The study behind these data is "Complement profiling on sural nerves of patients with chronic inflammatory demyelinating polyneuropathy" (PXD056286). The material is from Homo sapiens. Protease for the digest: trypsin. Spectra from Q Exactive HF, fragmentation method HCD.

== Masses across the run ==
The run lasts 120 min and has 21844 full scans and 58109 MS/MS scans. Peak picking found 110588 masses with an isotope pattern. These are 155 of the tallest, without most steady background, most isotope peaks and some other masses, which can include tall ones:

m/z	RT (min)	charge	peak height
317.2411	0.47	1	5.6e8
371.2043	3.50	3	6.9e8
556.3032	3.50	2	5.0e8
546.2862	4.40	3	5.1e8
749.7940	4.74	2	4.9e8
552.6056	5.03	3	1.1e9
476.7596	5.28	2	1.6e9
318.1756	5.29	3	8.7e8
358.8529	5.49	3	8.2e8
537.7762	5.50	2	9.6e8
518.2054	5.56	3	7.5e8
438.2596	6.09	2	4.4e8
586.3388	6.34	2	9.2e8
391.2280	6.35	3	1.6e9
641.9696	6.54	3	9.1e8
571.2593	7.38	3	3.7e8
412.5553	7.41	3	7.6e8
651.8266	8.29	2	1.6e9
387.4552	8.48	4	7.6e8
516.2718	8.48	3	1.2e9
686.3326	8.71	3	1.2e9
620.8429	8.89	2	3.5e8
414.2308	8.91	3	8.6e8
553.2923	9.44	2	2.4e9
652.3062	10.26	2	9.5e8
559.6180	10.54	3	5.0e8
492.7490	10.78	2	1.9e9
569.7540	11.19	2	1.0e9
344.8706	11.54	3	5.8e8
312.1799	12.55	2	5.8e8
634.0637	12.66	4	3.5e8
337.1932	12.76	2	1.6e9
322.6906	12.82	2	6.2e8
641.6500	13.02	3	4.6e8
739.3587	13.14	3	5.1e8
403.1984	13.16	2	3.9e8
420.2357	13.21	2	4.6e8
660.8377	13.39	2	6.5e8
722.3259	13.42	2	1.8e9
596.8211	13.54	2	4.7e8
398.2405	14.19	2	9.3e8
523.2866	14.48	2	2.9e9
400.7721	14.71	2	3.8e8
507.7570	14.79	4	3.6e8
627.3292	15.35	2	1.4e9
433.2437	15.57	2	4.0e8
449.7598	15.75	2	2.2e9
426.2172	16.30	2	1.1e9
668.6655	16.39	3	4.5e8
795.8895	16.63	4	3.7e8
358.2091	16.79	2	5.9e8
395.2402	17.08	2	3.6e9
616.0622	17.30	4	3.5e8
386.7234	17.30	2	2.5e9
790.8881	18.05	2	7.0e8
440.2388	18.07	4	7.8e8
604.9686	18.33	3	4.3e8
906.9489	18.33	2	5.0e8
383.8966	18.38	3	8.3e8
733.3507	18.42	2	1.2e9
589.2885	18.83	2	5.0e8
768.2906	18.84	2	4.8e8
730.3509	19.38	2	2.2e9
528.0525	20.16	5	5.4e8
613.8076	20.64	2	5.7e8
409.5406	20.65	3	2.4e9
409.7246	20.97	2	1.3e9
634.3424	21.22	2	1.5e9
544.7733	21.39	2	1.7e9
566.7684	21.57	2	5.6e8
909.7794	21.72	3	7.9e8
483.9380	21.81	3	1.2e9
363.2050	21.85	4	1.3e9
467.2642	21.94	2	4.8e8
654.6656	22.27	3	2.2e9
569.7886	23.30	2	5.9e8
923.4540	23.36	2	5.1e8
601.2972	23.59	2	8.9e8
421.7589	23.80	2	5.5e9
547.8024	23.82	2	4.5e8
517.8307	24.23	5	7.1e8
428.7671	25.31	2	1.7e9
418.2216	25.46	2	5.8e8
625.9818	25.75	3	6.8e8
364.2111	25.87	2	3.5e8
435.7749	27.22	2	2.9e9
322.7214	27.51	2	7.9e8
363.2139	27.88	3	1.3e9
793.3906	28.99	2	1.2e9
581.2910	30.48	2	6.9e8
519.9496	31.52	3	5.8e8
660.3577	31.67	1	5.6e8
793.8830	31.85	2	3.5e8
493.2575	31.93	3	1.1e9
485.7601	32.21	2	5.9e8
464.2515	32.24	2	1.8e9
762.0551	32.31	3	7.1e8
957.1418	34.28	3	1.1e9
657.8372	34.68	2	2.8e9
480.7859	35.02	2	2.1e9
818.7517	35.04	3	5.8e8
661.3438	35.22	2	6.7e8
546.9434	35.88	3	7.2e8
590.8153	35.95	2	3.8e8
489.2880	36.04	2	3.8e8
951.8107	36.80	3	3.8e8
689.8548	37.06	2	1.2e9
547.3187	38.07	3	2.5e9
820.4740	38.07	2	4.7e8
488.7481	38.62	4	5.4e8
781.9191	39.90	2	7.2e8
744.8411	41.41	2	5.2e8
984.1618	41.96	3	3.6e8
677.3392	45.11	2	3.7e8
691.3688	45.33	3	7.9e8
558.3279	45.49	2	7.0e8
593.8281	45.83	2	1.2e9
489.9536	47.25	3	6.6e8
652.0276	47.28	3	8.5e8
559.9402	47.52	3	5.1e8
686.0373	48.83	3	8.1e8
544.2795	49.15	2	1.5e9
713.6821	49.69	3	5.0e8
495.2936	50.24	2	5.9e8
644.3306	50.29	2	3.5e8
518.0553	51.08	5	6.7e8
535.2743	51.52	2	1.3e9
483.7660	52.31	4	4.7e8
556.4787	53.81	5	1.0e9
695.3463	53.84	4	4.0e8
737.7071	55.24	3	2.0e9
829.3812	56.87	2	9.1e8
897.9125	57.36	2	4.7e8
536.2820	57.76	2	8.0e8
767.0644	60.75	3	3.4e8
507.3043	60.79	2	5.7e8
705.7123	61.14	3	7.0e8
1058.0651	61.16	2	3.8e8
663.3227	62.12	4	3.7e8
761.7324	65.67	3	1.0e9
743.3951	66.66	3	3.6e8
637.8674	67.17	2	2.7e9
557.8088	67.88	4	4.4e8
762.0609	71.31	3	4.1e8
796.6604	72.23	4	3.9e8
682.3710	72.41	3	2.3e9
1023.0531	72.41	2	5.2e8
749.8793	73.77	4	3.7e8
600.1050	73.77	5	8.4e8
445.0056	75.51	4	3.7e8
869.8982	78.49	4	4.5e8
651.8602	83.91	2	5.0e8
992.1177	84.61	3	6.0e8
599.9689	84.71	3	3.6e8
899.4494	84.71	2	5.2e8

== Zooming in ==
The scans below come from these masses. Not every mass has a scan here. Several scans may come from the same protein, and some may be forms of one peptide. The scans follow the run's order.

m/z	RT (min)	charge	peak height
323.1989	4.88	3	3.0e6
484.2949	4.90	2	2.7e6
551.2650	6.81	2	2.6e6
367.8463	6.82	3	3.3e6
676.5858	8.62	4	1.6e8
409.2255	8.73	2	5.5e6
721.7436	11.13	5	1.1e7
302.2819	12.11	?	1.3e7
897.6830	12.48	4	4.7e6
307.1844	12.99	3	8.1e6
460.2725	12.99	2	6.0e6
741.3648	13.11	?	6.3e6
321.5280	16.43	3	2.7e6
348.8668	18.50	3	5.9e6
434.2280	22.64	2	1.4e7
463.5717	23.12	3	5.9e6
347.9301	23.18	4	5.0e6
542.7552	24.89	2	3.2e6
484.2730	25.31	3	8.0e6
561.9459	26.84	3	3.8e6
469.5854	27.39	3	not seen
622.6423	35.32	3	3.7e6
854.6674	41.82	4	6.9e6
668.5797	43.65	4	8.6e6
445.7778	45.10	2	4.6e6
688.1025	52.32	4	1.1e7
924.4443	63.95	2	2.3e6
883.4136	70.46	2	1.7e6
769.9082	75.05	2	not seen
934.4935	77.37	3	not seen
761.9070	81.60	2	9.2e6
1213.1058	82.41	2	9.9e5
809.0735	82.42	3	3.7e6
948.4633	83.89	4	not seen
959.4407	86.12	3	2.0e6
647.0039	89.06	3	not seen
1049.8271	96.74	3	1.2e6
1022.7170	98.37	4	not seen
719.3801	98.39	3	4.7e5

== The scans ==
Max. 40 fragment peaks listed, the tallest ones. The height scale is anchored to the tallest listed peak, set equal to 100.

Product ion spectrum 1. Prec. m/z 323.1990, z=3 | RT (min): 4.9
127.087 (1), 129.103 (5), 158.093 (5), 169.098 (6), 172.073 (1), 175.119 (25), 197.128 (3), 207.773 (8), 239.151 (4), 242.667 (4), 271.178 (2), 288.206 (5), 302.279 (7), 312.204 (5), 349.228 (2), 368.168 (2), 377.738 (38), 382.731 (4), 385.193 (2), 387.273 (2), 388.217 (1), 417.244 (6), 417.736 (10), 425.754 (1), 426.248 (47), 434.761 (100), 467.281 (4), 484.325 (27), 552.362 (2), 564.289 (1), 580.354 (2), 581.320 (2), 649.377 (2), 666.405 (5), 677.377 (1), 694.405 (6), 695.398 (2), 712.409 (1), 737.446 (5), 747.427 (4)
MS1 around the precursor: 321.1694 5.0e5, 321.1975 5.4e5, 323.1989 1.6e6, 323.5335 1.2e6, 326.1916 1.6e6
Proposed peptide: VNGGRPVLR (prob. 0.99)
Source protein: Basement membrane-specific heparan sulfate proteoglycan core protein (HSPG2, P98160)
Fragment ions: 175.119 y1, 288.206 y2, 387.273 y3, 484.325 y4, 242.667 y4 2+, 349.228 y6 2+, 377.738 y7 2+, 434.761 y8 2+, 581.320 b6, 158.093 y1-NH3, 271.178 y2-NH3, 312.204 y5-NH3 2+, 737.446 y7-NH3, 426.248 y8-NH3 2+, 564.289 b6-NH3, 172.073 int(NG), 197.128 int(PV), 385.193 int(NGGR)

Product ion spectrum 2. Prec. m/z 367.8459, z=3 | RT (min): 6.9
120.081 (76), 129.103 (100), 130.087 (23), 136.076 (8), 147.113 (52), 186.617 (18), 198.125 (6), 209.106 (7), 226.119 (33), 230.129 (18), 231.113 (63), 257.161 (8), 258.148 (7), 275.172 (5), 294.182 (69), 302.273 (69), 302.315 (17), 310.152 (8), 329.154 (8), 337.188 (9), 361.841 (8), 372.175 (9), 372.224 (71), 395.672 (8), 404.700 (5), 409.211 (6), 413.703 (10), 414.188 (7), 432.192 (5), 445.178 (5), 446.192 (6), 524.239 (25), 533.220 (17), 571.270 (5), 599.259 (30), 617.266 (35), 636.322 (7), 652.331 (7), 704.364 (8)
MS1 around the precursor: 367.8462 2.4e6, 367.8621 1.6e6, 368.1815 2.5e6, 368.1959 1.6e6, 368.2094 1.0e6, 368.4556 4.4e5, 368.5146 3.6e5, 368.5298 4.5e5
Proposed peptide: QFSSKDDFK (prob. 0.99)
Source protein: Collagen alpha-1(XXVIII) chain (COL28A1, Q2UY09)
Fragment ions: 147.113 y1, 294.182 y2, 409.211 y3, 524.239 y4, 652.331 y5, 413.703 y7 2+, 129.103 y1-H2O, 130.087 y1-NH3, 404.700 y7-H2O 2+, 432.192 b4-H2O, 395.672 b7-H2O 2+, 361.841 precursor-H2O 3+, 446.192 int(SKDD), 120.081 imm. F

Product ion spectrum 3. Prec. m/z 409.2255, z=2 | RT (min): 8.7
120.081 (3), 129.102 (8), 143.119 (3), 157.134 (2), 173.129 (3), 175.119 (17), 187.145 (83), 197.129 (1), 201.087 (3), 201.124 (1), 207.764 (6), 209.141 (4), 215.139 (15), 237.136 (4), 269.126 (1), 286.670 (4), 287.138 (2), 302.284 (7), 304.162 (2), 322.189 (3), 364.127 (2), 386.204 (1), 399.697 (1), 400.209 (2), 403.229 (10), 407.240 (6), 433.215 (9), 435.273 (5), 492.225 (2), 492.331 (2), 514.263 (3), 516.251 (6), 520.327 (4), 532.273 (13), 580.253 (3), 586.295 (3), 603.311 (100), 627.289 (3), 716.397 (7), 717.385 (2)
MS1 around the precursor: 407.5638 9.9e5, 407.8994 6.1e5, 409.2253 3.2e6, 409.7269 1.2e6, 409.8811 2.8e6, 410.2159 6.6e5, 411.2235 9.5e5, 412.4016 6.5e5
Proposed peptide: TLAEVER (prob. 0.99)
Source protein: Laminin subunit alpha-5 (LAMA5, O15230) (or a close relative)
Fragment ions: 175.119 y1, 304.162 y2, 403.229 y3, 532.273 y4, 603.311 y5, 716.397 y6, 215.139 b2, 287.138 y2-NH3, 386.204 y3-NH3, 514.263 y4-H2O, 197.129 b2-H2O, 187.145 a2, 201.087 int(AE)

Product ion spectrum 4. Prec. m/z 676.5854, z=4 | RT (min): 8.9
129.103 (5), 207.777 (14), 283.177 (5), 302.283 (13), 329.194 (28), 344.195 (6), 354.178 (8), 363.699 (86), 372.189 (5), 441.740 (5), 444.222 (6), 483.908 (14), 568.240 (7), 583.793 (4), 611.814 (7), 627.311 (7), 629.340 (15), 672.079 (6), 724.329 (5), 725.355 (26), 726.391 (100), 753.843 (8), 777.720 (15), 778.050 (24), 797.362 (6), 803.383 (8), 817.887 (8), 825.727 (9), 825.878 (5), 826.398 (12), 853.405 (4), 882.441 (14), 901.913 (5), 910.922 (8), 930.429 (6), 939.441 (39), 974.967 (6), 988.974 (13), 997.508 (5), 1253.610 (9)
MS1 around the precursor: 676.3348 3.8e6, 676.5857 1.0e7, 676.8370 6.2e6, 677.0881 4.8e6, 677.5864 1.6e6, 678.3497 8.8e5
Proposed peptide: DGVERC(cam)SC(cam)PLLPPRGPGAGPGVGGPSR at M+1 (prob. 0.35)
Source protein: EMILIN-1 (EMILIN1, Q9Y6C2), if the peptide is right
Fragment ions: 629.340 y7, 726.391 y8, 363.699 y8 2+, 988.974 b19 2+, 672.079 precursor-NH3 4+

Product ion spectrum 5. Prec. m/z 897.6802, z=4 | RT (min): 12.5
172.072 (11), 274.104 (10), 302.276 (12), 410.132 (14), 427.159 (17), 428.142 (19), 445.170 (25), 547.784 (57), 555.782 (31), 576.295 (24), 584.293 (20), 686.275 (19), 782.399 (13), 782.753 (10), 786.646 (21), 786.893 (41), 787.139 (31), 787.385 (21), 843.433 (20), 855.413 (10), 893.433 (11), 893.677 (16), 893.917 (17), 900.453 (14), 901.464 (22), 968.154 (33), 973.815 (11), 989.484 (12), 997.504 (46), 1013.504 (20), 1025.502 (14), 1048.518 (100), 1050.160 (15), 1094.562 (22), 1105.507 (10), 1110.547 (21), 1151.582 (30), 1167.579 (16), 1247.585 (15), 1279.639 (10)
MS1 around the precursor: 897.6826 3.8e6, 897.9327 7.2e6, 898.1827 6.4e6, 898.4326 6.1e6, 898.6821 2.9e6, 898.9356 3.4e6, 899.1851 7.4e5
Proposed peptide: no confident match

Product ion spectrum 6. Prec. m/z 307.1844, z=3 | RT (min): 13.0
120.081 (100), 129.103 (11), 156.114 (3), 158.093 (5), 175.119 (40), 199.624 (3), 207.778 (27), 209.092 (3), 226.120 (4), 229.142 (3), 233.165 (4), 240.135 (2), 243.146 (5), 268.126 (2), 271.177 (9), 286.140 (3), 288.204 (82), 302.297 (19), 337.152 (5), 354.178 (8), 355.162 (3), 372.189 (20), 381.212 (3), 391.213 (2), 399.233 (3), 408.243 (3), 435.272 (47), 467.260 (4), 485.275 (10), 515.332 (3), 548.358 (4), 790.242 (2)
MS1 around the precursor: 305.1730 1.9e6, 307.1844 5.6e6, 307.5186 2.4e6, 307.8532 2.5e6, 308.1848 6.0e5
Proposed peptide: NKEIFLR (prob. 0.99)
Source protein: Endoplasmin (HSP90B1, P14625) (or a close relative)
Fragment ions: 175.119 y1, 288.204 y2, 435.272 y3, 548.358 y4, 243.146 b2, 372.189 b3, 485.275 b4, 158.093 y1-NH3, 271.177 y2-NH3, 226.120 b2-NH3, 354.178 b3-H2O, 355.162 b3-NH3, 467.260 b4-H2O, 120.081 imm. F

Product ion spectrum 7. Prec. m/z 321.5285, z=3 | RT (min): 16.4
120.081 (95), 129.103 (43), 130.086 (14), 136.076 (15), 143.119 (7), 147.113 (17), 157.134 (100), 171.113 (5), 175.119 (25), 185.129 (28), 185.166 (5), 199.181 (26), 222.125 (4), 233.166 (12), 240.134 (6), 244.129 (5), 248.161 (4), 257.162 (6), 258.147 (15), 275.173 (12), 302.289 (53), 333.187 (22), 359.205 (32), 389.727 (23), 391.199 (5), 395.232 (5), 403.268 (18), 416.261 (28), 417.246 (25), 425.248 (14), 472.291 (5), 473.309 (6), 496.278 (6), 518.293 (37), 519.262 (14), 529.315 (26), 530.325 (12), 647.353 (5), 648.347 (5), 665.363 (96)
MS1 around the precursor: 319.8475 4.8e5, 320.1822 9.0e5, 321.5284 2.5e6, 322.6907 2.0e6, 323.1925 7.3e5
Proposed peptide: IALFDKQK (prob. 0.99)
Source protein: Collagen alpha-1(XXVIII) chain (COL28A1, Q2UY09)
Fragment ions: 147.113 y1, 275.173 y2, 403.268 y3, 518.293 y4, 665.363 y5, 333.187 y5 2+, 389.727 y6 2+, 425.248 y7 2+, 185.129 b2, 129.103 y1-H2O, 130.086 y1-NH3, 257.162 y2-H2O, 258.147 y2-NH3, 647.353 y5-H2O, 648.347 y5-NH3, 157.134 a2, 244.129 int(DK), 391.199 int(FDK), 519.262 int(FDKQ), 120.081 imm. F

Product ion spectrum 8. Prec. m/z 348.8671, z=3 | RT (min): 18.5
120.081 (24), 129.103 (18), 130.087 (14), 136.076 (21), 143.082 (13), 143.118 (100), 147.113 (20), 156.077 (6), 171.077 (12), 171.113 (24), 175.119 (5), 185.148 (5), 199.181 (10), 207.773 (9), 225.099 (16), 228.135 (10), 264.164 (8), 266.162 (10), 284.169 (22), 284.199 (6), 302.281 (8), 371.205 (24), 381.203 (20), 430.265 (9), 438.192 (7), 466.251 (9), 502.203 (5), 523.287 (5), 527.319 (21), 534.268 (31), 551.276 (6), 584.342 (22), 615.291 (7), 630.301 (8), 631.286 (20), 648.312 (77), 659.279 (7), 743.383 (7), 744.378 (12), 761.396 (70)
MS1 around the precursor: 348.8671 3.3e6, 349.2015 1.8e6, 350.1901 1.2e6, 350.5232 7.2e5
Proposed peptide: IGIINYSHK (prob. 0.99)
Source protein: Collagen alpha-1(XXVIII) chain (COL28A1, Q2UY09)
Fragment ions: 147.113 y1, 284.169 y2, 371.205 y3, 534.268 y4, 648.312 y5, 761.396 y6, 381.203 y6 2+, 466.251 y8 2+, 171.113 b2, 284.199 b3, 129.103 y1-H2O, 130.087 y1-NH3, 266.162 y2-H2O, 630.301 y5-H2O, 631.286 y5-NH3, 743.383 y6-H2O, 143.118 a2, 225.099 int(SH), 228.135 int(IN), 502.203 int(NYSH), 136.076 imm. Y

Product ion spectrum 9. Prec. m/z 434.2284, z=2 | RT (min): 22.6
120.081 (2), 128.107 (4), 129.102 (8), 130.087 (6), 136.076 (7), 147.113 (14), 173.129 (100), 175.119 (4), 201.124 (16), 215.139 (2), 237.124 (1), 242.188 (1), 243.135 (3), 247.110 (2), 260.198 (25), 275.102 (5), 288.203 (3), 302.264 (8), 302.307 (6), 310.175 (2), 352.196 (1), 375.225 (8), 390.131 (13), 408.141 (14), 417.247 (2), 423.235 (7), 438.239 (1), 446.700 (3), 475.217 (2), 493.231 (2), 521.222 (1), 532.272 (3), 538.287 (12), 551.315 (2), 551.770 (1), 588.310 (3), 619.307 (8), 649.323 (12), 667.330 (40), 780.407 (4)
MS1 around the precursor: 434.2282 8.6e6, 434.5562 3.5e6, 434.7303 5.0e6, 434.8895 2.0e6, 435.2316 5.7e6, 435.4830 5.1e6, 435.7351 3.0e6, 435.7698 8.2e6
Proposed peptide: SLEYDIK (prob. 0.99)
Source protein: Collagen alpha-1(XXVIII) chain (COL28A1, Q2UY09)
Fragment ions: 147.113 y1, 260.198 y2, 375.225 y3, 538.287 y4, 667.330 y5, 780.407 y6, 201.124 b2, 493.231 b4, 129.102 y1-H2O, 130.087 y1-NH3, 242.188 y2-H2O, 649.323 y5-H2O, 475.217 b4-H2O, 173.129 a2, 215.139 int(LE-CO), 243.135 int(LE), 390.131 int(EYD-H2O), 408.141 int(EYD), 521.222 int(LEYD), 136.076 imm. Y
Likely interfering peptide: THLAPYSDELR [z=3] - 175.119 y1, 288.203 y2, 352.196 b3, 417.247 y3, 423.235 b4, 532.272 y4, 619.307 y5

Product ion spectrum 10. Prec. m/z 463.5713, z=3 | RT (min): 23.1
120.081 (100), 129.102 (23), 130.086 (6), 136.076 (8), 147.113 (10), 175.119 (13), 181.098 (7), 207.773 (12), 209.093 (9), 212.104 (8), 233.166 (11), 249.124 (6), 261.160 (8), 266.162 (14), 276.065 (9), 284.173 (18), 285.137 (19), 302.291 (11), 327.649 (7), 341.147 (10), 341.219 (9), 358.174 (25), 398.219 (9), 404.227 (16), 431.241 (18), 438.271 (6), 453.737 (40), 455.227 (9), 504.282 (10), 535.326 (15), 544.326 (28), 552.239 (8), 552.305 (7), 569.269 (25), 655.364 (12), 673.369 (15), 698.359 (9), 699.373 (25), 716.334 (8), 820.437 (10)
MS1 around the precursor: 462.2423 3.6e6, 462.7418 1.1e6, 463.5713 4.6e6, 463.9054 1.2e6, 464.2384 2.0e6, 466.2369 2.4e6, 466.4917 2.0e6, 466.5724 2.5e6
Proposed peptide: KNDPNFEIFHK (prob. 0.99)
Source protein: Collagen alpha-1(XXVIII) chain (COL28A1, Q2UY09)
Fragment ions: 147.113 y1, 284.173 y2, 431.241 y3, 544.326 y4, 673.369 y5, 820.437 y6, 358.174 b3, 455.227 b4, 569.269 b5, 285.137 b5 2+, 716.334 b6, 129.102 y1-H2O, 130.086 y1-NH3, 266.162 y2-H2O, 655.364 y5-H2O, 341.147 b3-NH3, 552.239 b5-NH3, 212.104 int(PN), 233.166 int(IF-CO), 261.160 int(IF), 398.219 int(IFH), 120.081 imm. F

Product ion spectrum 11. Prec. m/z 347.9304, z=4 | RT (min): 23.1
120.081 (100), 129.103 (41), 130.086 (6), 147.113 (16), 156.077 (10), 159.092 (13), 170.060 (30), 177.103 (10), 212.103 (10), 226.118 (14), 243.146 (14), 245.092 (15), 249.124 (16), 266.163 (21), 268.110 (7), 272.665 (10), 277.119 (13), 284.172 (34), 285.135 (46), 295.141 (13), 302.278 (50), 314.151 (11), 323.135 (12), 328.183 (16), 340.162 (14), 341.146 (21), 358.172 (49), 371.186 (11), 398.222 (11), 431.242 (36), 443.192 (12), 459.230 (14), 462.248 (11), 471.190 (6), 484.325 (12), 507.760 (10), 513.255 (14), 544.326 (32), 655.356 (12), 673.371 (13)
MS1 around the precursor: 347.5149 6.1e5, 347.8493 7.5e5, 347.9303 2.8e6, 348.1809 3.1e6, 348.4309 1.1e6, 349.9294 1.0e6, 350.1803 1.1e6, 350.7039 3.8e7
Same neutral mass as scan 10, at another charge and at about the same time. The peaks in common include scan 10's b3, b5 2+, y1, y2, y3, y4 and y5.
Proposed peptide: KNDPNFEIFHK (prob. 0.99)
Source protein: Collagen alpha-1(XXVIII) chain (COL28A1, Q2UY09)
Fragment ions: 147.113 y1, 284.172 y2, 431.242 y3, 544.326 y4, 272.665 y4 2+, 673.371 y5, 243.146 b2, 358.172 b3, 285.135 b5 2+, 129.103 y1-H2O, 130.086 y1-NH3, 266.163 y2-H2O, 655.356 y5-H2O, 328.183 y5-H2O 2+, 459.230 y7-NH3 2+, 507.760 y8-NH3 2+, 226.118 b2-NH3, 340.162 b3-H2O, 341.146 b3-NH3, 212.103 int(PN), 249.124 int(FE-CO), 277.119 int(FE), 398.222 int(IFH), 120.081 imm. F

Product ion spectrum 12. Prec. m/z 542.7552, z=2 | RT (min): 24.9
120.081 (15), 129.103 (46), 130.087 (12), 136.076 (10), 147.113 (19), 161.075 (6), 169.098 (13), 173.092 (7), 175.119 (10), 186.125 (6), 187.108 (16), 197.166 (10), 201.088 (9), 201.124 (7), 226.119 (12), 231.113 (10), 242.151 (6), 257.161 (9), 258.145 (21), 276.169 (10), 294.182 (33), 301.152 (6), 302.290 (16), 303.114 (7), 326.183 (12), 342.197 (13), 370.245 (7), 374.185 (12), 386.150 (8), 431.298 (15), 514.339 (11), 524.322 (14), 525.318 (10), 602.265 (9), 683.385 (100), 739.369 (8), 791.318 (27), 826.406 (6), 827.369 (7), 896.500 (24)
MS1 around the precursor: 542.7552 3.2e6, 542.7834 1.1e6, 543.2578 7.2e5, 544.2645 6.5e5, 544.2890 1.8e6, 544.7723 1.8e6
Proposed peptide: (pyro)-QFSSKDDFK (prob. 0.90)
Source protein: Collagen alpha-1(XXVIII) chain (COL28A1, Q2UY09)
Fragment ions: 147.113 y1, 294.182 y2, 739.369 y6, 826.406 y7, 791.318 b7, 129.103 y1-H2O, 130.087 y1-NH3, 231.113 a2, 120.081 imm. F

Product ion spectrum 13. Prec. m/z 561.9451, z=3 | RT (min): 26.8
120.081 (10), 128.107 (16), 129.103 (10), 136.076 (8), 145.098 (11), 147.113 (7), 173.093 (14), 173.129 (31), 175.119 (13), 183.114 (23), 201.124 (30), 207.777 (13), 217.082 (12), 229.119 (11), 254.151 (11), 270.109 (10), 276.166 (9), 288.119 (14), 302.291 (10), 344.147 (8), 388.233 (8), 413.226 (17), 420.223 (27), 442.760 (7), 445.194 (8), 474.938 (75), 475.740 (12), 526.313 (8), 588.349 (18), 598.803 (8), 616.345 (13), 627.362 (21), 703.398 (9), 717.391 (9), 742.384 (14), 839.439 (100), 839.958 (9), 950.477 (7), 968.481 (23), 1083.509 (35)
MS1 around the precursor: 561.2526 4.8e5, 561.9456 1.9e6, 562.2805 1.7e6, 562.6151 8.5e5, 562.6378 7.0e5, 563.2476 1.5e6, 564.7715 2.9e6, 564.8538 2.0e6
Proposed peptide: VTATDLDEPDTLHTR (prob. 0.99)
Source protein: Desmocollin-1 (DSC1, Q08554), a common contaminant
Fragment ions: 175.119 y1, 276.166 y2, 413.226 y3, 526.313 y4, 627.362 y5, 742.384 y6, 839.439 y7, 420.223 y7 2+, 968.481 y8, 1083.509 y9, 598.803 y10 2+, 201.124 b2, 950.477 y8-H2O, 475.740 y8-H2O 2+, 183.114 b2-H2O, 254.151 b3-H2O, 173.129 a2, 145.098 int(TA-CO), 173.093 int(TA), 217.082 int(TD), 229.119 int(DL), 270.109 int(ATD-H2O), 288.119 int(ATD), 344.147 int(DLD), 445.194 int(TDLD)

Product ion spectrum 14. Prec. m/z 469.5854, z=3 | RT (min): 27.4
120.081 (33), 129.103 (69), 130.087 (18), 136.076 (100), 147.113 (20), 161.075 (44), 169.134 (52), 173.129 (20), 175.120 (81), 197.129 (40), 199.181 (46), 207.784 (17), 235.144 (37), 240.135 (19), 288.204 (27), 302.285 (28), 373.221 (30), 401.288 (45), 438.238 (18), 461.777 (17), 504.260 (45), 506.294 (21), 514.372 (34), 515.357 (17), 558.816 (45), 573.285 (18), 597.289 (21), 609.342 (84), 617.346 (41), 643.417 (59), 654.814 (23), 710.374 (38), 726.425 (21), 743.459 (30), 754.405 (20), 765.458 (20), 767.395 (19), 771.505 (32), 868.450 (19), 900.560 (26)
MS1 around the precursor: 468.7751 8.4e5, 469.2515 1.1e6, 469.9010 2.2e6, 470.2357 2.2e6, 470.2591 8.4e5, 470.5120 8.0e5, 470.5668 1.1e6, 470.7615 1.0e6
Proposed peptide: unassigned

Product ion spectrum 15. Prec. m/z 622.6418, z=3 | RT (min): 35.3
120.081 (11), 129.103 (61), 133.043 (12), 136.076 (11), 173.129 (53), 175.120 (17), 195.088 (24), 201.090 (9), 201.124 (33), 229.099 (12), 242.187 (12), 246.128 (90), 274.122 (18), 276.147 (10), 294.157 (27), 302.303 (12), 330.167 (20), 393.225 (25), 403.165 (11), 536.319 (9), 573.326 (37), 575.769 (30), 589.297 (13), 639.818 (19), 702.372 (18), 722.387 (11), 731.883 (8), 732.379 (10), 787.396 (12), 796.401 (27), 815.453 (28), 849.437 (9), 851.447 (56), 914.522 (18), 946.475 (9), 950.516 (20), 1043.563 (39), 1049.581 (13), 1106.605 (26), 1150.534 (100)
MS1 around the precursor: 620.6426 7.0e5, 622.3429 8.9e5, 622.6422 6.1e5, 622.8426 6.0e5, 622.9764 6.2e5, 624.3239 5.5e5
Proposed peptide: C(cam)LEALKPGNC(cam)GEYVVR at M+1 (prob. 0.90)
Source protein: Collagen alpha-1(XXVIII) chain (COL28A1, Q2UY09)
Fragment ions: 175.120 y1, 536.319 y4, 722.387 y6, 1150.534 y10, 575.769 y10 2+, 639.818 y11 2+, 731.883 y13 2+, 796.401 y14 2+, 274.122 b2, 403.165 b3, 787.396 y14-H2O 2+, 851.447 b8-H2O, 133.043 a1, 246.128 a2, 242.187 int(LK), 136.076 imm. Y, 732.379 y13 2+ isotope

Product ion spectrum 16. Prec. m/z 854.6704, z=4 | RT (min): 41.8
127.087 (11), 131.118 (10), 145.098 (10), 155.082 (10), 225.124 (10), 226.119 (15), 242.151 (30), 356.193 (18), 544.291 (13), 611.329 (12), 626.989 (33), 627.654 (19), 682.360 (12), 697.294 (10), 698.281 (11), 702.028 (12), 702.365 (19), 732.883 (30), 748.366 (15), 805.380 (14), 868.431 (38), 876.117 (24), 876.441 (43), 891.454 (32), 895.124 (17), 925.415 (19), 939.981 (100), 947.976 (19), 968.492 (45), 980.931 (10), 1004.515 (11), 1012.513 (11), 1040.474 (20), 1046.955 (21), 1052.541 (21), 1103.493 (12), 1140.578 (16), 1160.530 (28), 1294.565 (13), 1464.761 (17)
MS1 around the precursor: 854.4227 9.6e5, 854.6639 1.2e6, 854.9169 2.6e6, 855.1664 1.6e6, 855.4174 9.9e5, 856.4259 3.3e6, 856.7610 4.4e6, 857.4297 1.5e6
Proposed peptide: SVQDGVLRIQNLDQSC(cam)QGTYIC(cam)QAHGPWGK (prob. 0.60)
Source protein: Basement membrane-specific heparan sulfate proteoglycan core protein (HSPG2, P98160), if the peptide is right
Fragment ions: 544.291 y5, 1040.474 y9, 925.415 y16 2+, 1046.955 y18 2+, 1103.493 y19 2+, 1160.530 y20 2+, 980.931 y17-NH3 2+

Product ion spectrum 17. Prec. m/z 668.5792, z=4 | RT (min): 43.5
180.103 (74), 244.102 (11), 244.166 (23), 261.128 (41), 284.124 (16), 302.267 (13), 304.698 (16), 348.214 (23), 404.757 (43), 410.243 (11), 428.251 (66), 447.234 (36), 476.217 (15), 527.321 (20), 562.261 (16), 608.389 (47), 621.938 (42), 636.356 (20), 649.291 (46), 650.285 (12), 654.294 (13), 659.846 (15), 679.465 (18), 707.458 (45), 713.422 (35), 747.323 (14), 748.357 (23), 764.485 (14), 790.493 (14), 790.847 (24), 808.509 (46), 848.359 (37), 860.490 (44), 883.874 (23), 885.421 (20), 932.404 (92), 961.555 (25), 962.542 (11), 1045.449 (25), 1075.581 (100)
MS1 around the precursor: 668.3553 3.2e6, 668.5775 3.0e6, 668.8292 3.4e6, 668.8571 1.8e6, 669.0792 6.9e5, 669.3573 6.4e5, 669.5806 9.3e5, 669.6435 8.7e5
Proposed peptide: LRIPQVTPADSGEYVC(cam)HVSN(deam)GAGSR (prob. 0.99)
Source protein: Basement membrane-specific heparan sulfate proteoglycan core protein (HSPG2, P98160)
Fragment ions: 447.234 y5, 562.261 y6, 649.291 y7, 748.357 y8, 885.421 y9, 1045.449 y10, 654.294 y12 2+, 747.323 y14 2+, 790.847 y15 2+, 848.359 y16 2+, 883.874 y17 2+, 932.404 y18 2+, 621.938 y18 3+, 608.389 b5, 304.698 b5 2+, 707.458 b6, 808.509 b7, 404.757 b7 2+, 790.493 b7-H2O, 679.465 a6, 284.124 int(PAD)

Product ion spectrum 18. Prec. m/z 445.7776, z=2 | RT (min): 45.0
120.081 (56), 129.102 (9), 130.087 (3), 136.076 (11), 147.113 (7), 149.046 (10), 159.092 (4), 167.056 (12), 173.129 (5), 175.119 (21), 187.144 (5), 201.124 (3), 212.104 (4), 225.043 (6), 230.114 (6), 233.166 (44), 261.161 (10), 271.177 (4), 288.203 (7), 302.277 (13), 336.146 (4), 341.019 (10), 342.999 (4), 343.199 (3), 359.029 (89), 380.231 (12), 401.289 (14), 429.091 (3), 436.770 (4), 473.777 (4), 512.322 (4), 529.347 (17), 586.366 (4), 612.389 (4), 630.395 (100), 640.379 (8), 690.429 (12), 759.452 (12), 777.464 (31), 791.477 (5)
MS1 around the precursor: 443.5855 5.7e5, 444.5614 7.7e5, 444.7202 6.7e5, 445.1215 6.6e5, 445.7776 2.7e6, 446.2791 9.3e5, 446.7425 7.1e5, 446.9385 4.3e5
Proposed peptide: LFTQILR (prob. 0.99)
Source protein: Ras-related protein R-Ras (RRAS, P10301)
Fragment ions: 175.119 y1, 288.203 y2, 401.289 y3, 529.347 y4, 630.395 y5, 777.464 y6, 261.161 b2, 271.177 y2-NH3, 512.322 y4-NH3, 612.389 y5-H2O, 759.452 y6-H2O, 380.231 y6-H2O 2+, 233.166 a2, 436.770 precursor-H2O 2+, 212.104 int(TQ-H2O), 230.114 int(TQ), 343.199 int(TQI), 120.081 imm. F

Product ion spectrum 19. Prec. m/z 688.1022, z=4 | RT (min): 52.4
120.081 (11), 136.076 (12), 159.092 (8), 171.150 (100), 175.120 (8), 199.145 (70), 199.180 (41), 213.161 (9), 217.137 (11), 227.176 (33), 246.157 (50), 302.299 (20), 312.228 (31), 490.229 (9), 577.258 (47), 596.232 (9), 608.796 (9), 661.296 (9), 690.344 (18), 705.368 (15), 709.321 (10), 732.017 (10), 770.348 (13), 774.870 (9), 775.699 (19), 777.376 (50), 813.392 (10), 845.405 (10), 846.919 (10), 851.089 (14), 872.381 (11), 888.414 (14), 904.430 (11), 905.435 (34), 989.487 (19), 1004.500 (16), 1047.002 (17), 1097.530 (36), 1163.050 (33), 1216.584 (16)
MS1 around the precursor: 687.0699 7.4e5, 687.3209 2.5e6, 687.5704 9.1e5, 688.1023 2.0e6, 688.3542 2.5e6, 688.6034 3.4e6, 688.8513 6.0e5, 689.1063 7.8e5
Proposed peptide: VVLLMTDGIDHPKNPDVQSISEDAR (prob. 0.99)
Source protein: Collagen alpha-1(XXVIII) chain (COL28A1, Q2UY09)
Fragment ions: 175.120 y1, 246.157 y2, 490.229 y4, 577.258 y5, 690.344 y6, 777.376 y7, 905.435 y8, 1004.500 y9, 1216.584 y11, 608.796 y11 2+, 846.919 y15 2+, 904.430 y16 2+, 989.487 y18 2+, 1047.002 y19 2+, 1097.530 y20 2+, 732.017 y20 3+, 1163.050 y21 2+, 775.699 y21 3+, 813.392 y22 3+, 851.089 y23 3+, 199.145 b2, 312.228 b3, 888.414 y8-NH3, 171.150 a2, 199.180 int(LL-CO), 213.161 int(VL), 227.176 int(LL)

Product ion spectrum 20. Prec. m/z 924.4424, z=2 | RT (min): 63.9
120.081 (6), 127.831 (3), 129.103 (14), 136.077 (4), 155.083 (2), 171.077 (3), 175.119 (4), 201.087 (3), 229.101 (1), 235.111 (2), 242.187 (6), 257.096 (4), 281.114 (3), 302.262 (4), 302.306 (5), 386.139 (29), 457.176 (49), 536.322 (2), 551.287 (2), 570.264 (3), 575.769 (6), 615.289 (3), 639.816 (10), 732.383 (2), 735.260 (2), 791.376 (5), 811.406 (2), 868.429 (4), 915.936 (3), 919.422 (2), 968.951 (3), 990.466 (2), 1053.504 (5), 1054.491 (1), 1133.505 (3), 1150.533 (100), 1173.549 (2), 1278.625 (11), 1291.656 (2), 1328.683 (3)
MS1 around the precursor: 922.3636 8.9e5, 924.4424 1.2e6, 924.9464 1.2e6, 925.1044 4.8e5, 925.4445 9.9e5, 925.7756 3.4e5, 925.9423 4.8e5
Proposed peptide: C(pyrocam)LEALKPGNC(cam)GEYVVR (prob. 0.40)
Source protein: Collagen alpha-1(XXVIII) chain (COL28A1, Q2UY09), if the peptide is right
Fragment ions: 175.119 y1, 536.322 y4, 1150.533 y10, 575.769 y10 2+, 1278.625 y11, 639.816 y11 2+, 257.096 b2, 386.139 b3, 457.176 b4, 570.264 b5, 1133.505 y10-NH3, 229.101 a2, 915.936 precursor-NH3 2+, 155.083 int(PG), 201.087 int(EA), 242.187 int(LK), 136.077 imm. Y

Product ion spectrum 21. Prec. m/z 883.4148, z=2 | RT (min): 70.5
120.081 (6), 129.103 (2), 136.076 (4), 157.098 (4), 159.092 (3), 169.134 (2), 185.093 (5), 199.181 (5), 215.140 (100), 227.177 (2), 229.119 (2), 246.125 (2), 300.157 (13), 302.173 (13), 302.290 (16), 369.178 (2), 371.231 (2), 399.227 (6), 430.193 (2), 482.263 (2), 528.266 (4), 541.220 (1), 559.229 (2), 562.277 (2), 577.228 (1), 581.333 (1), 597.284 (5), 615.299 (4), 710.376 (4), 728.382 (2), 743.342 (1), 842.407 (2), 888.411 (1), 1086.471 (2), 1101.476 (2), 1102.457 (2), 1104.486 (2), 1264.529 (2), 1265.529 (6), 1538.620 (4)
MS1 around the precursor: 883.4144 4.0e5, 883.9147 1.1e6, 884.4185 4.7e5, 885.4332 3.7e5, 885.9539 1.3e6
Proposed peptide: ADLVESLC(cam)SESTATSPV (prob. 0.99)
Source protein: Tumor necrosis factor receptor superfamily member 16 (NGFR, P08138)
Fragment ions: 215.140 y2, 302.173 y3, 300.157 b3, 399.227 b4, 528.266 b5, 615.299 b6, 728.382 b7, 888.411 b8, 1104.486 b10, 597.284 b6-H2O, 710.376 b7-H2O, 1086.471 b10-H2O, 371.231 a4, 157.098 int(SP-CO), 185.093 int(SP), 229.119 int(DL)

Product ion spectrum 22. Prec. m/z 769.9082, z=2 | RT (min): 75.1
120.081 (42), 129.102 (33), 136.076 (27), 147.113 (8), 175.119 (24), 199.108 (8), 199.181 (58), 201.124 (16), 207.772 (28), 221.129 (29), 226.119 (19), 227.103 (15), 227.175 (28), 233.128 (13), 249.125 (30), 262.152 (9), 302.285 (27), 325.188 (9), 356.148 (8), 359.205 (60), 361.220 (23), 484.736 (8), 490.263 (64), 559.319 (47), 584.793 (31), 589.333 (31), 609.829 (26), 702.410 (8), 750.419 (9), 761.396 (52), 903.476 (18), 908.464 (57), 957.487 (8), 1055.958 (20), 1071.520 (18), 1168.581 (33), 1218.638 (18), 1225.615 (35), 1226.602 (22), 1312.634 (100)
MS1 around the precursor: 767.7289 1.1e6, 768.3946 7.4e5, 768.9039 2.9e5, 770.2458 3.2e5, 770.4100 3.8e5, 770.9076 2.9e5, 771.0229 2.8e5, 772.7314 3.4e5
Proposed peptide: LLSGPYFW(ox)SLPSR (prob. 0.75)
Source protein: Basement membrane-specific heparan sulfate proteoglycan core protein (HSPG2, P98160), if the peptide is right
Fragment ions: 175.119 y1, 262.152 y2, 359.205 y3, 559.319 y5, 761.396 y6, 908.464 y7, 1071.520 y8, 1168.581 y9, 584.793 y9 2+, 1312.634 y11, 227.175 b2, 199.181 a2, 201.124 int(LS), 120.081 imm. F, 136.076 imm. Y

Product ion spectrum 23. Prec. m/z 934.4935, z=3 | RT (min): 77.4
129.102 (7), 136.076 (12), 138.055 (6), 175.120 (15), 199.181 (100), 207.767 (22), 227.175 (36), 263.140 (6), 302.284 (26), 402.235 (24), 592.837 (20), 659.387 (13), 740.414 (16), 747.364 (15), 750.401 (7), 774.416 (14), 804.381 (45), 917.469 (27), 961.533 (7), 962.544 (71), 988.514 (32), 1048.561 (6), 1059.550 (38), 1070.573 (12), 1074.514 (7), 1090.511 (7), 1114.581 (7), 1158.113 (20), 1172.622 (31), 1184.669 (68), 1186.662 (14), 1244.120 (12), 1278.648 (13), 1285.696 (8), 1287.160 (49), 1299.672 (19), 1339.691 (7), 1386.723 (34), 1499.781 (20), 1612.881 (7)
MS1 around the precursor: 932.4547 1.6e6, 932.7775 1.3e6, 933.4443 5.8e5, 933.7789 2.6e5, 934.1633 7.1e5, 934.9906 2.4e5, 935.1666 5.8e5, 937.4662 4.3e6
Proposed peptide: LISGDSSSEPTLLLSDPTLVDKIQDR at M+2 (prob. 0.99)
Source protein: Collagen alpha-1(XXVIII) chain (COL28A1, Q2UY09)
Fragment ions: 175.120 y1, 659.387 y5, 774.416 y6, 1184.669 y10, 592.837 y10 2+, 1299.672 y11, 1386.723 y12, 1499.781 y13, 750.401 y13 2+, 1612.881 y14, 962.544 y17 2+, 1070.573 y19 2+, 1287.160 y24 2+, 227.175 b2, 747.364 b8, 1074.514 b11, 1278.648 y24-NH3 2+, 199.181 a2

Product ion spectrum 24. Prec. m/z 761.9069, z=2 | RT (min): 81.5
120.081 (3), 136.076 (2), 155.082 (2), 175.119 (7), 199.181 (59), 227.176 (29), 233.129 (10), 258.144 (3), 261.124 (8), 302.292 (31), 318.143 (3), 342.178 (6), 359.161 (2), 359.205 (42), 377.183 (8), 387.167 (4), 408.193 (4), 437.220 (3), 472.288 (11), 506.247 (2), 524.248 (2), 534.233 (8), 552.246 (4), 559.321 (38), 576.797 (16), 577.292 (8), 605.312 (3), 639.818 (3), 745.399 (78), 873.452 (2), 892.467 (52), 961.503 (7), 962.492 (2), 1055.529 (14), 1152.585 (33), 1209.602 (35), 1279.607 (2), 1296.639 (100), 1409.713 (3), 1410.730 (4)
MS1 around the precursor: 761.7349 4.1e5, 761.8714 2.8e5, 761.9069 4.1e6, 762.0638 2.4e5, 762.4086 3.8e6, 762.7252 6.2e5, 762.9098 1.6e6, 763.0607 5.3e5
Proposed peptide: LLSGPYFWSLPSR (prob. 0.99)
Source protein: Basement membrane-specific heparan sulfate proteoglycan core protein (HSPG2, P98160)
Fragment ions: 175.119 y1, 359.205 y3, 472.288 y4, 559.321 y5, 745.399 y6, 892.467 y7, 1055.529 y8, 1152.585 y9, 576.797 y9 2+, 1209.602 y10, 605.312 y10 2+, 1296.639 y11, 1409.713 y12, 227.176 b2, 342.178 y3-NH3, 1279.607 y11-NH3, 639.818 y11-H2O 2+, 199.181 a2, 155.082 int(GP), 233.129 int(PY-CO), 258.144 int(LSG), 261.124 int(PY), 318.143 int(GPY), 408.193 int(PYF), 120.081 imm. F, 136.076 imm. Y

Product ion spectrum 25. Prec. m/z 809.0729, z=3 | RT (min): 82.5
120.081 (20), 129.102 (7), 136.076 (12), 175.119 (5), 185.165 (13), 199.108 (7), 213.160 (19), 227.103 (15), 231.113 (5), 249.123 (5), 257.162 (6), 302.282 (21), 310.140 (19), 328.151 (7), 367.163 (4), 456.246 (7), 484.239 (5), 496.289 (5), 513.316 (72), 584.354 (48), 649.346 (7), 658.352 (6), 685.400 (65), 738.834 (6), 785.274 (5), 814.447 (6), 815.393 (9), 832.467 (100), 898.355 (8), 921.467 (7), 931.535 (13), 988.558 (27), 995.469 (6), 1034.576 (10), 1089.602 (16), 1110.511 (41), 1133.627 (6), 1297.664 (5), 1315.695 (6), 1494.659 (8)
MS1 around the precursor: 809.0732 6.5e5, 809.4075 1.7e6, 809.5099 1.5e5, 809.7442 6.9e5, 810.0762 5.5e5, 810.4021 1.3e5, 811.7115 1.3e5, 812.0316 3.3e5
Proposed peptide: VLLNDGGYYDPETGVFTAPLAGR (prob. 0.99)
Source protein: EMILIN-1 (EMILIN1, Q9Y6C2)
Fragment ions: 175.119 y1, 513.316 y5, 257.162 y5 2+, 584.354 y6, 685.400 y7, 832.467 y8, 931.535 y9, 988.558 y10, 1089.602 y11, 1315.695 y13, 658.352 y13 2+, 213.160 b2, 1110.511 b10, 1494.659 b14, 496.289 y5-NH3, 814.447 y8-H2O, 649.346 y13-H2O 2+, 815.393 b8-NH3, 185.165 a2, 199.108 int(PE-CO), 227.103 int(PE), 231.113 int(FT-H2O), 249.123 int(FT), 310.140 int(PET-H2O), 328.151 int(PET), 456.246 int(LLND), 484.239 int(PETGV), 120.081 imm. F, 136.076 imm. Y

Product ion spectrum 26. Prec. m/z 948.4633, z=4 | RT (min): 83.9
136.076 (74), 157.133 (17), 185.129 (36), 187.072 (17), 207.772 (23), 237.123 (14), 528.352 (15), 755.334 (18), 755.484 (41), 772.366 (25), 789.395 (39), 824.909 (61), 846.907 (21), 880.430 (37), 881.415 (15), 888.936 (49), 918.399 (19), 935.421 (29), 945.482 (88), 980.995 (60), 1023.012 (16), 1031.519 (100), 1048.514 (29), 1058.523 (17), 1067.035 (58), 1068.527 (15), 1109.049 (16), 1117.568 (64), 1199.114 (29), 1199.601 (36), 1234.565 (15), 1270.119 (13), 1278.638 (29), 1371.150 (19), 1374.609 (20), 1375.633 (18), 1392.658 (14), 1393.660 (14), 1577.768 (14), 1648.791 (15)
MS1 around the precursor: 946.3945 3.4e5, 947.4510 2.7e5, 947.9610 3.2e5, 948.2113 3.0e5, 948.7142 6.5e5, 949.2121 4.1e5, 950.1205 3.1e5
Proposed peptide: LAVDNMQYLGEGTYTATALQAANDMFEDARPGVKK at M+2 (prob. 0.90)
Source protein: Collagen alpha-1(XXVIII) chain (COL28A1, Q2UY09)
Fragment ions: 528.352 y5, 755.484 y7, 1577.768 y14, 789.395 y14 2+, 1648.791 y15, 824.909 y15 2+, 888.936 y16 2+, 945.482 y17 2+, 980.995 y18 2+, 1031.519 y19 2+, 1067.035 y20 2+, 1117.568 y21 2+, 1199.114 y22 2+, 1371.150 y26 2+, 185.129 b2, 772.366 b7, 935.421 b8, 1048.514 b9, 1234.565 b11, 1392.658 b13, 880.430 y16-NH3 2+, 1023.012 y19-NH3 2+, 1058.523 y20-NH3 2+, 1109.049 y21-NH3 2+, 755.334 b7-NH3, 918.399 b8-NH3, 1374.609 b13-H2O, 1375.633 b13-NH3, 157.133 a2, 187.072 int(GE), 136.076 imm. Y, 1393.660 b13 isotope

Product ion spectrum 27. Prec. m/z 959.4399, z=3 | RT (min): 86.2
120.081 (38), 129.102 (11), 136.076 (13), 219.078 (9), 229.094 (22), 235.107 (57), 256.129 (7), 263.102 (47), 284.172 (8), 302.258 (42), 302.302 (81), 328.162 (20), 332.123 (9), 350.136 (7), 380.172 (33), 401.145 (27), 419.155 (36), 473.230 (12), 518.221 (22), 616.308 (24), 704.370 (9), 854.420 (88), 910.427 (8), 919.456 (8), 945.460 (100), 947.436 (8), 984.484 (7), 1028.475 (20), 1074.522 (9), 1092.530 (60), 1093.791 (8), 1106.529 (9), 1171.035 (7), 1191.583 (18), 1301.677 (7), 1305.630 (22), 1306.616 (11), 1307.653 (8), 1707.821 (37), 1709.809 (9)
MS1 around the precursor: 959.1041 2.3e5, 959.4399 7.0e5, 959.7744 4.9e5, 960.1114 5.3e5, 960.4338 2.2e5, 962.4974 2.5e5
Proposed peptide: unassigned

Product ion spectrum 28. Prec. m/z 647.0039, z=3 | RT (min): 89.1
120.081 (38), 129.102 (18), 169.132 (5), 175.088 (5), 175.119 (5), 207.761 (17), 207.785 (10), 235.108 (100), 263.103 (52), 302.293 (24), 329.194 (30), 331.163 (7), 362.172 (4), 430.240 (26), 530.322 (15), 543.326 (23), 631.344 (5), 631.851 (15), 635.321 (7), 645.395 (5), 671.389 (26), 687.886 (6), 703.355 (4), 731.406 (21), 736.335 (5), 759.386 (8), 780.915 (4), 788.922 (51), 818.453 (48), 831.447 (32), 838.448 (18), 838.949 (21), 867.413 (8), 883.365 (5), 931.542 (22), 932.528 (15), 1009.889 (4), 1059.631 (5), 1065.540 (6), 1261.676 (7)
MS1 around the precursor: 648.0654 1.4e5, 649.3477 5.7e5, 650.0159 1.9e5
Proposed peptide: DFVDSLSDKIFQLTPGR at M+1 (prob. 0.99)
Source protein: Collagen alpha-1(XXVIII) chain (COL28A1, Q2UY09)
Fragment ions: 175.119 y1, 329.194 y3, 430.240 y4, 543.326 y5, 671.389 y6, 818.453 y7, 931.542 y8, 1059.631 y9, 530.322 y9 2+, 1261.676 y11, 631.344 y11 2+, 687.886 y12 2+, 731.406 y13 2+, 788.922 y14 2+, 838.448 y15 2+, 263.103 b2, 362.172 b3, 235.108 a2, 331.163 int(SDK), 120.081 imm. F, 631.851 y11 2+ isotope, 838.949 y15 2+ isotope

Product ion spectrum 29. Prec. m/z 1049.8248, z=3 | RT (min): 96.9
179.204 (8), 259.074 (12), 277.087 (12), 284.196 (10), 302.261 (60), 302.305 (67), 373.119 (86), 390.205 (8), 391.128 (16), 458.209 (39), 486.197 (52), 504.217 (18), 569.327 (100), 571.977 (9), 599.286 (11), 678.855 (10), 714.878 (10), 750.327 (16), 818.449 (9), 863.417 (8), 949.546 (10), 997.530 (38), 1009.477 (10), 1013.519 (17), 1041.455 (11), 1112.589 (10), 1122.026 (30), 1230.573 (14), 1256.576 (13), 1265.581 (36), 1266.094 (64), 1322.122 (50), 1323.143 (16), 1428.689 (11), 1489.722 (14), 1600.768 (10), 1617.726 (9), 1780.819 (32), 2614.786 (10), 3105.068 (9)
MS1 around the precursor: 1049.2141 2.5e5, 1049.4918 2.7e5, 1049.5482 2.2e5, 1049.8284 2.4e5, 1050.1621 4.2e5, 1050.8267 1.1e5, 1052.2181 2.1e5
Proposed peptide: EM(ox)NLIATDPEHVYQFDDFFTLQDTLK at M+1 (prob. 0.80)
Source protein: Collagen alpha-1(XXVIII) chain (COL28A1, Q2UY09), if the peptide is right
Fragment ions: 818.449 y7, 1112.589 y9, 1489.722 y12, 1780.819 y14, 1122.026 y18 2+, 1265.581 y21 2+, 1322.122 y22 2+, 277.087 b2, 391.128 b3, 504.217 b4, 1600.768 y13-NH3, 1256.576 y21-H2O 2+, 259.074 b2-H2O, 373.119 b3-H2O, 486.197 b4-H2O, 599.286 b5-H2O

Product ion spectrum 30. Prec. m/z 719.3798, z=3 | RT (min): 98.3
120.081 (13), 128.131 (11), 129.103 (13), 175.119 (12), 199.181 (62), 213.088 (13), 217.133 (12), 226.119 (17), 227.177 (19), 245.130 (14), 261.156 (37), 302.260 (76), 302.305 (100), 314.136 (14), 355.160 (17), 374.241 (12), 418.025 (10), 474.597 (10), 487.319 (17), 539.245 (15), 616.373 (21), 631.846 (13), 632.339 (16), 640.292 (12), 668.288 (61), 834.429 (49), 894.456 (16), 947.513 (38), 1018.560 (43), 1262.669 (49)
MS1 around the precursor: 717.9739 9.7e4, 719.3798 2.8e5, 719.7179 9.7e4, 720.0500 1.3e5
Proposed peptide: ILPDTPQEPFALW(diox)EILNK (prob. 0.90)
Source protein: Collagen alpha-1(XIV) chain (COL14A1, Q05707)
Fragment ions: 261.156 y2, 374.241 y3, 487.319 y4, 616.373 y5, 834.429 y6, 947.513 y7, 1018.560 y8, 1262.669 y10, 631.846 y10 2+, 227.177 b2, 894.456 b8, 129.103 y1-H2O, 199.181 a2, 213.088 int(PD), 217.133 int(PF-CO), 226.119 int(PQ), 245.130 int(PF), 314.136 int(PDT), 355.160 int(PQE), 539.245 int(PDTPQ), 668.288 int(PDTPQE), 120.081 imm. F

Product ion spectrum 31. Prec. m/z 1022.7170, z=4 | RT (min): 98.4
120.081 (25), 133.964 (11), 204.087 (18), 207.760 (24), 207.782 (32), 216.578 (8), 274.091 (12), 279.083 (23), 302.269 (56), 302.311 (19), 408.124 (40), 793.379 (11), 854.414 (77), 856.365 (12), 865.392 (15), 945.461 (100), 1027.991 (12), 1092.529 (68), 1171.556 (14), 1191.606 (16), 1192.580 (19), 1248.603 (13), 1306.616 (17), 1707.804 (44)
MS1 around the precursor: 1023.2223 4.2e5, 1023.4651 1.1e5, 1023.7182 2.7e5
Proposed peptide: M(ox)MEMFGLVEKDFSSVEGVSMEPGTFNVFPC(cam)YQLHK at M+1 (prob. 0.30); alternatively MM(ox)EMFGLVEKDFSSVEGVSMEPGTFNVFPC(cam)YQLHK at M+1 (prob. 0.25)
Too few site-determining ions to place the modification firmly.
Source protein: Collagen alpha-1(XIV) chain (COL14A1, Q05707), if the peptide is right
Fragment ions (top candidate): 945.461 y7, 1092.529 y8, 1191.606 y9, 1707.804 y14, 854.414 y14 2+, 1027.991 y17 2+, 279.083 b2, 408.124 b3, 865.392 b15-H2O 2+, 120.081 imm. F

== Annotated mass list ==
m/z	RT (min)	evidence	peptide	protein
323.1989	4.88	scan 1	VNGGRPVLR	HSPG2
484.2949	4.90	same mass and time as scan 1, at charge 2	VNGGRPVLR	HSPG2
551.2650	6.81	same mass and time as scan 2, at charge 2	QFSSKDDFK	COL28A1
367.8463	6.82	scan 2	QFSSKDDFK	COL28A1
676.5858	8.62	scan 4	DGVERC(cam)SC(cam)PLLPPRGPGAGPGVGGPSR at M+1 (only a guess)	EMILIN1, if the peptide is right
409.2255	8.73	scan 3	TLAEVER	LAMA5 (or a close relative)
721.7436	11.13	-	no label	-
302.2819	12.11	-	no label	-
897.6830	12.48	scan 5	no label	-
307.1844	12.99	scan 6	NKEIFLR	HSP90B1 (or a close relative)
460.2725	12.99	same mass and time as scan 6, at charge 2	NKEIFLR	HSP90B1 (or a close relative)
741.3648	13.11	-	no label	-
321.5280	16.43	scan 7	IALFDKQK	COL28A1
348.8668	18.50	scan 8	IGIINYSHK	COL28A1
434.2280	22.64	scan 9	SLEYDIK	COL28A1
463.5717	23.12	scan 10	KNDPNFEIFHK	COL28A1
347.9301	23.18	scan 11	KNDPNFEIFHK	COL28A1
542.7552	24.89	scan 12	(pyro)-QFSSKDDFK	COL28A1
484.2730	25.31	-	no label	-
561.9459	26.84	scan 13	VTATDLDEPDTLHTR	DSC1, a contaminant
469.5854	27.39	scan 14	no label	-
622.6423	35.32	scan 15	C(cam)LEALKPGNC(cam)GEYVVR at M+1	COL28A1
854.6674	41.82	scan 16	SVQDGVLRIQNLDQSC(cam)QGTYIC(cam)QAHGPWGK (uncertain)	HSPG2, if the peptide is right
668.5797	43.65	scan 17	LRIPQVTPADSGEYVC(cam)HVSN(deam)GAGSR	HSPG2
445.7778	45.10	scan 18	LFTQILR	RRAS
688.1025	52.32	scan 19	VVLLMTDGIDHPKNPDVQSISEDAR	COL28A1
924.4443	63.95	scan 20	C(pyrocam)LEALKPGNC(cam)GEYVVR (only a guess)	COL28A1, if the peptide is right
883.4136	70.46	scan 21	ADLVESLC(cam)SESTATSPV	NGFR
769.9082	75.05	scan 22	LLSGPYFW(ox)SLPSR (uncertain)	HSPG2, if the peptide is right
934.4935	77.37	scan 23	LISGDSSSEPTLLLSDPTLVDKIQDR at M+2	COL28A1
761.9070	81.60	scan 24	LLSGPYFWSLPSR	HSPG2
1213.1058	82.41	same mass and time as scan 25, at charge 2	VLLNDGGYYDPETGVFTAPLAGR	EMILIN1
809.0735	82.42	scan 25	VLLNDGGYYDPETGVFTAPLAGR	EMILIN1
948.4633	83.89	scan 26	LAVDNMQYLGEGTYTATALQAANDMFEDARPGVKK at M+2	COL28A1
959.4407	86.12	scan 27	no label	-
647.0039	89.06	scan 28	DFVDSLSDKIFQLTPGR at M+1	COL28A1
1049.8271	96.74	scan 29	EM(ox)NLIATDPEHVYQFDDFFTLQDTLK at M+1 (uncertain)	COL28A1, if the peptide is right
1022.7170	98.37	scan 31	M(ox)MEMFGLVEKDFSSVEGVSMEPGTFNVFPC(cam)YQLHK at M+1 (only a guess)	COL14A1, if the peptide is right
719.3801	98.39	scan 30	ILPDTPQEPFALW(diox)EILNK	COL14A1

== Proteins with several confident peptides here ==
- Scans 1, 17 and 24: 3 peptides of Basement membrane-specific heparan sulfate proteoglycan core protein (HSPG2, P98160). These scans cover residues 984-996, 2585-2609 and 4029-4037 of its 4391 residues. Scans 16 and 22 may belong here too.
- Scans 2, 7, 8, 9, 10, 11, 12, 15, 19, 23, 26 and 28: 10 peptides of Collagen alpha-1(XXVIII) chain (COL28A1, Q2UY09). These scans cover residues 61-92, 155-179, 201-226, 837-845, 854-897, 937-947 and 1072-1087 of its 1125 residues. Scans 20 and 29 may belong here too.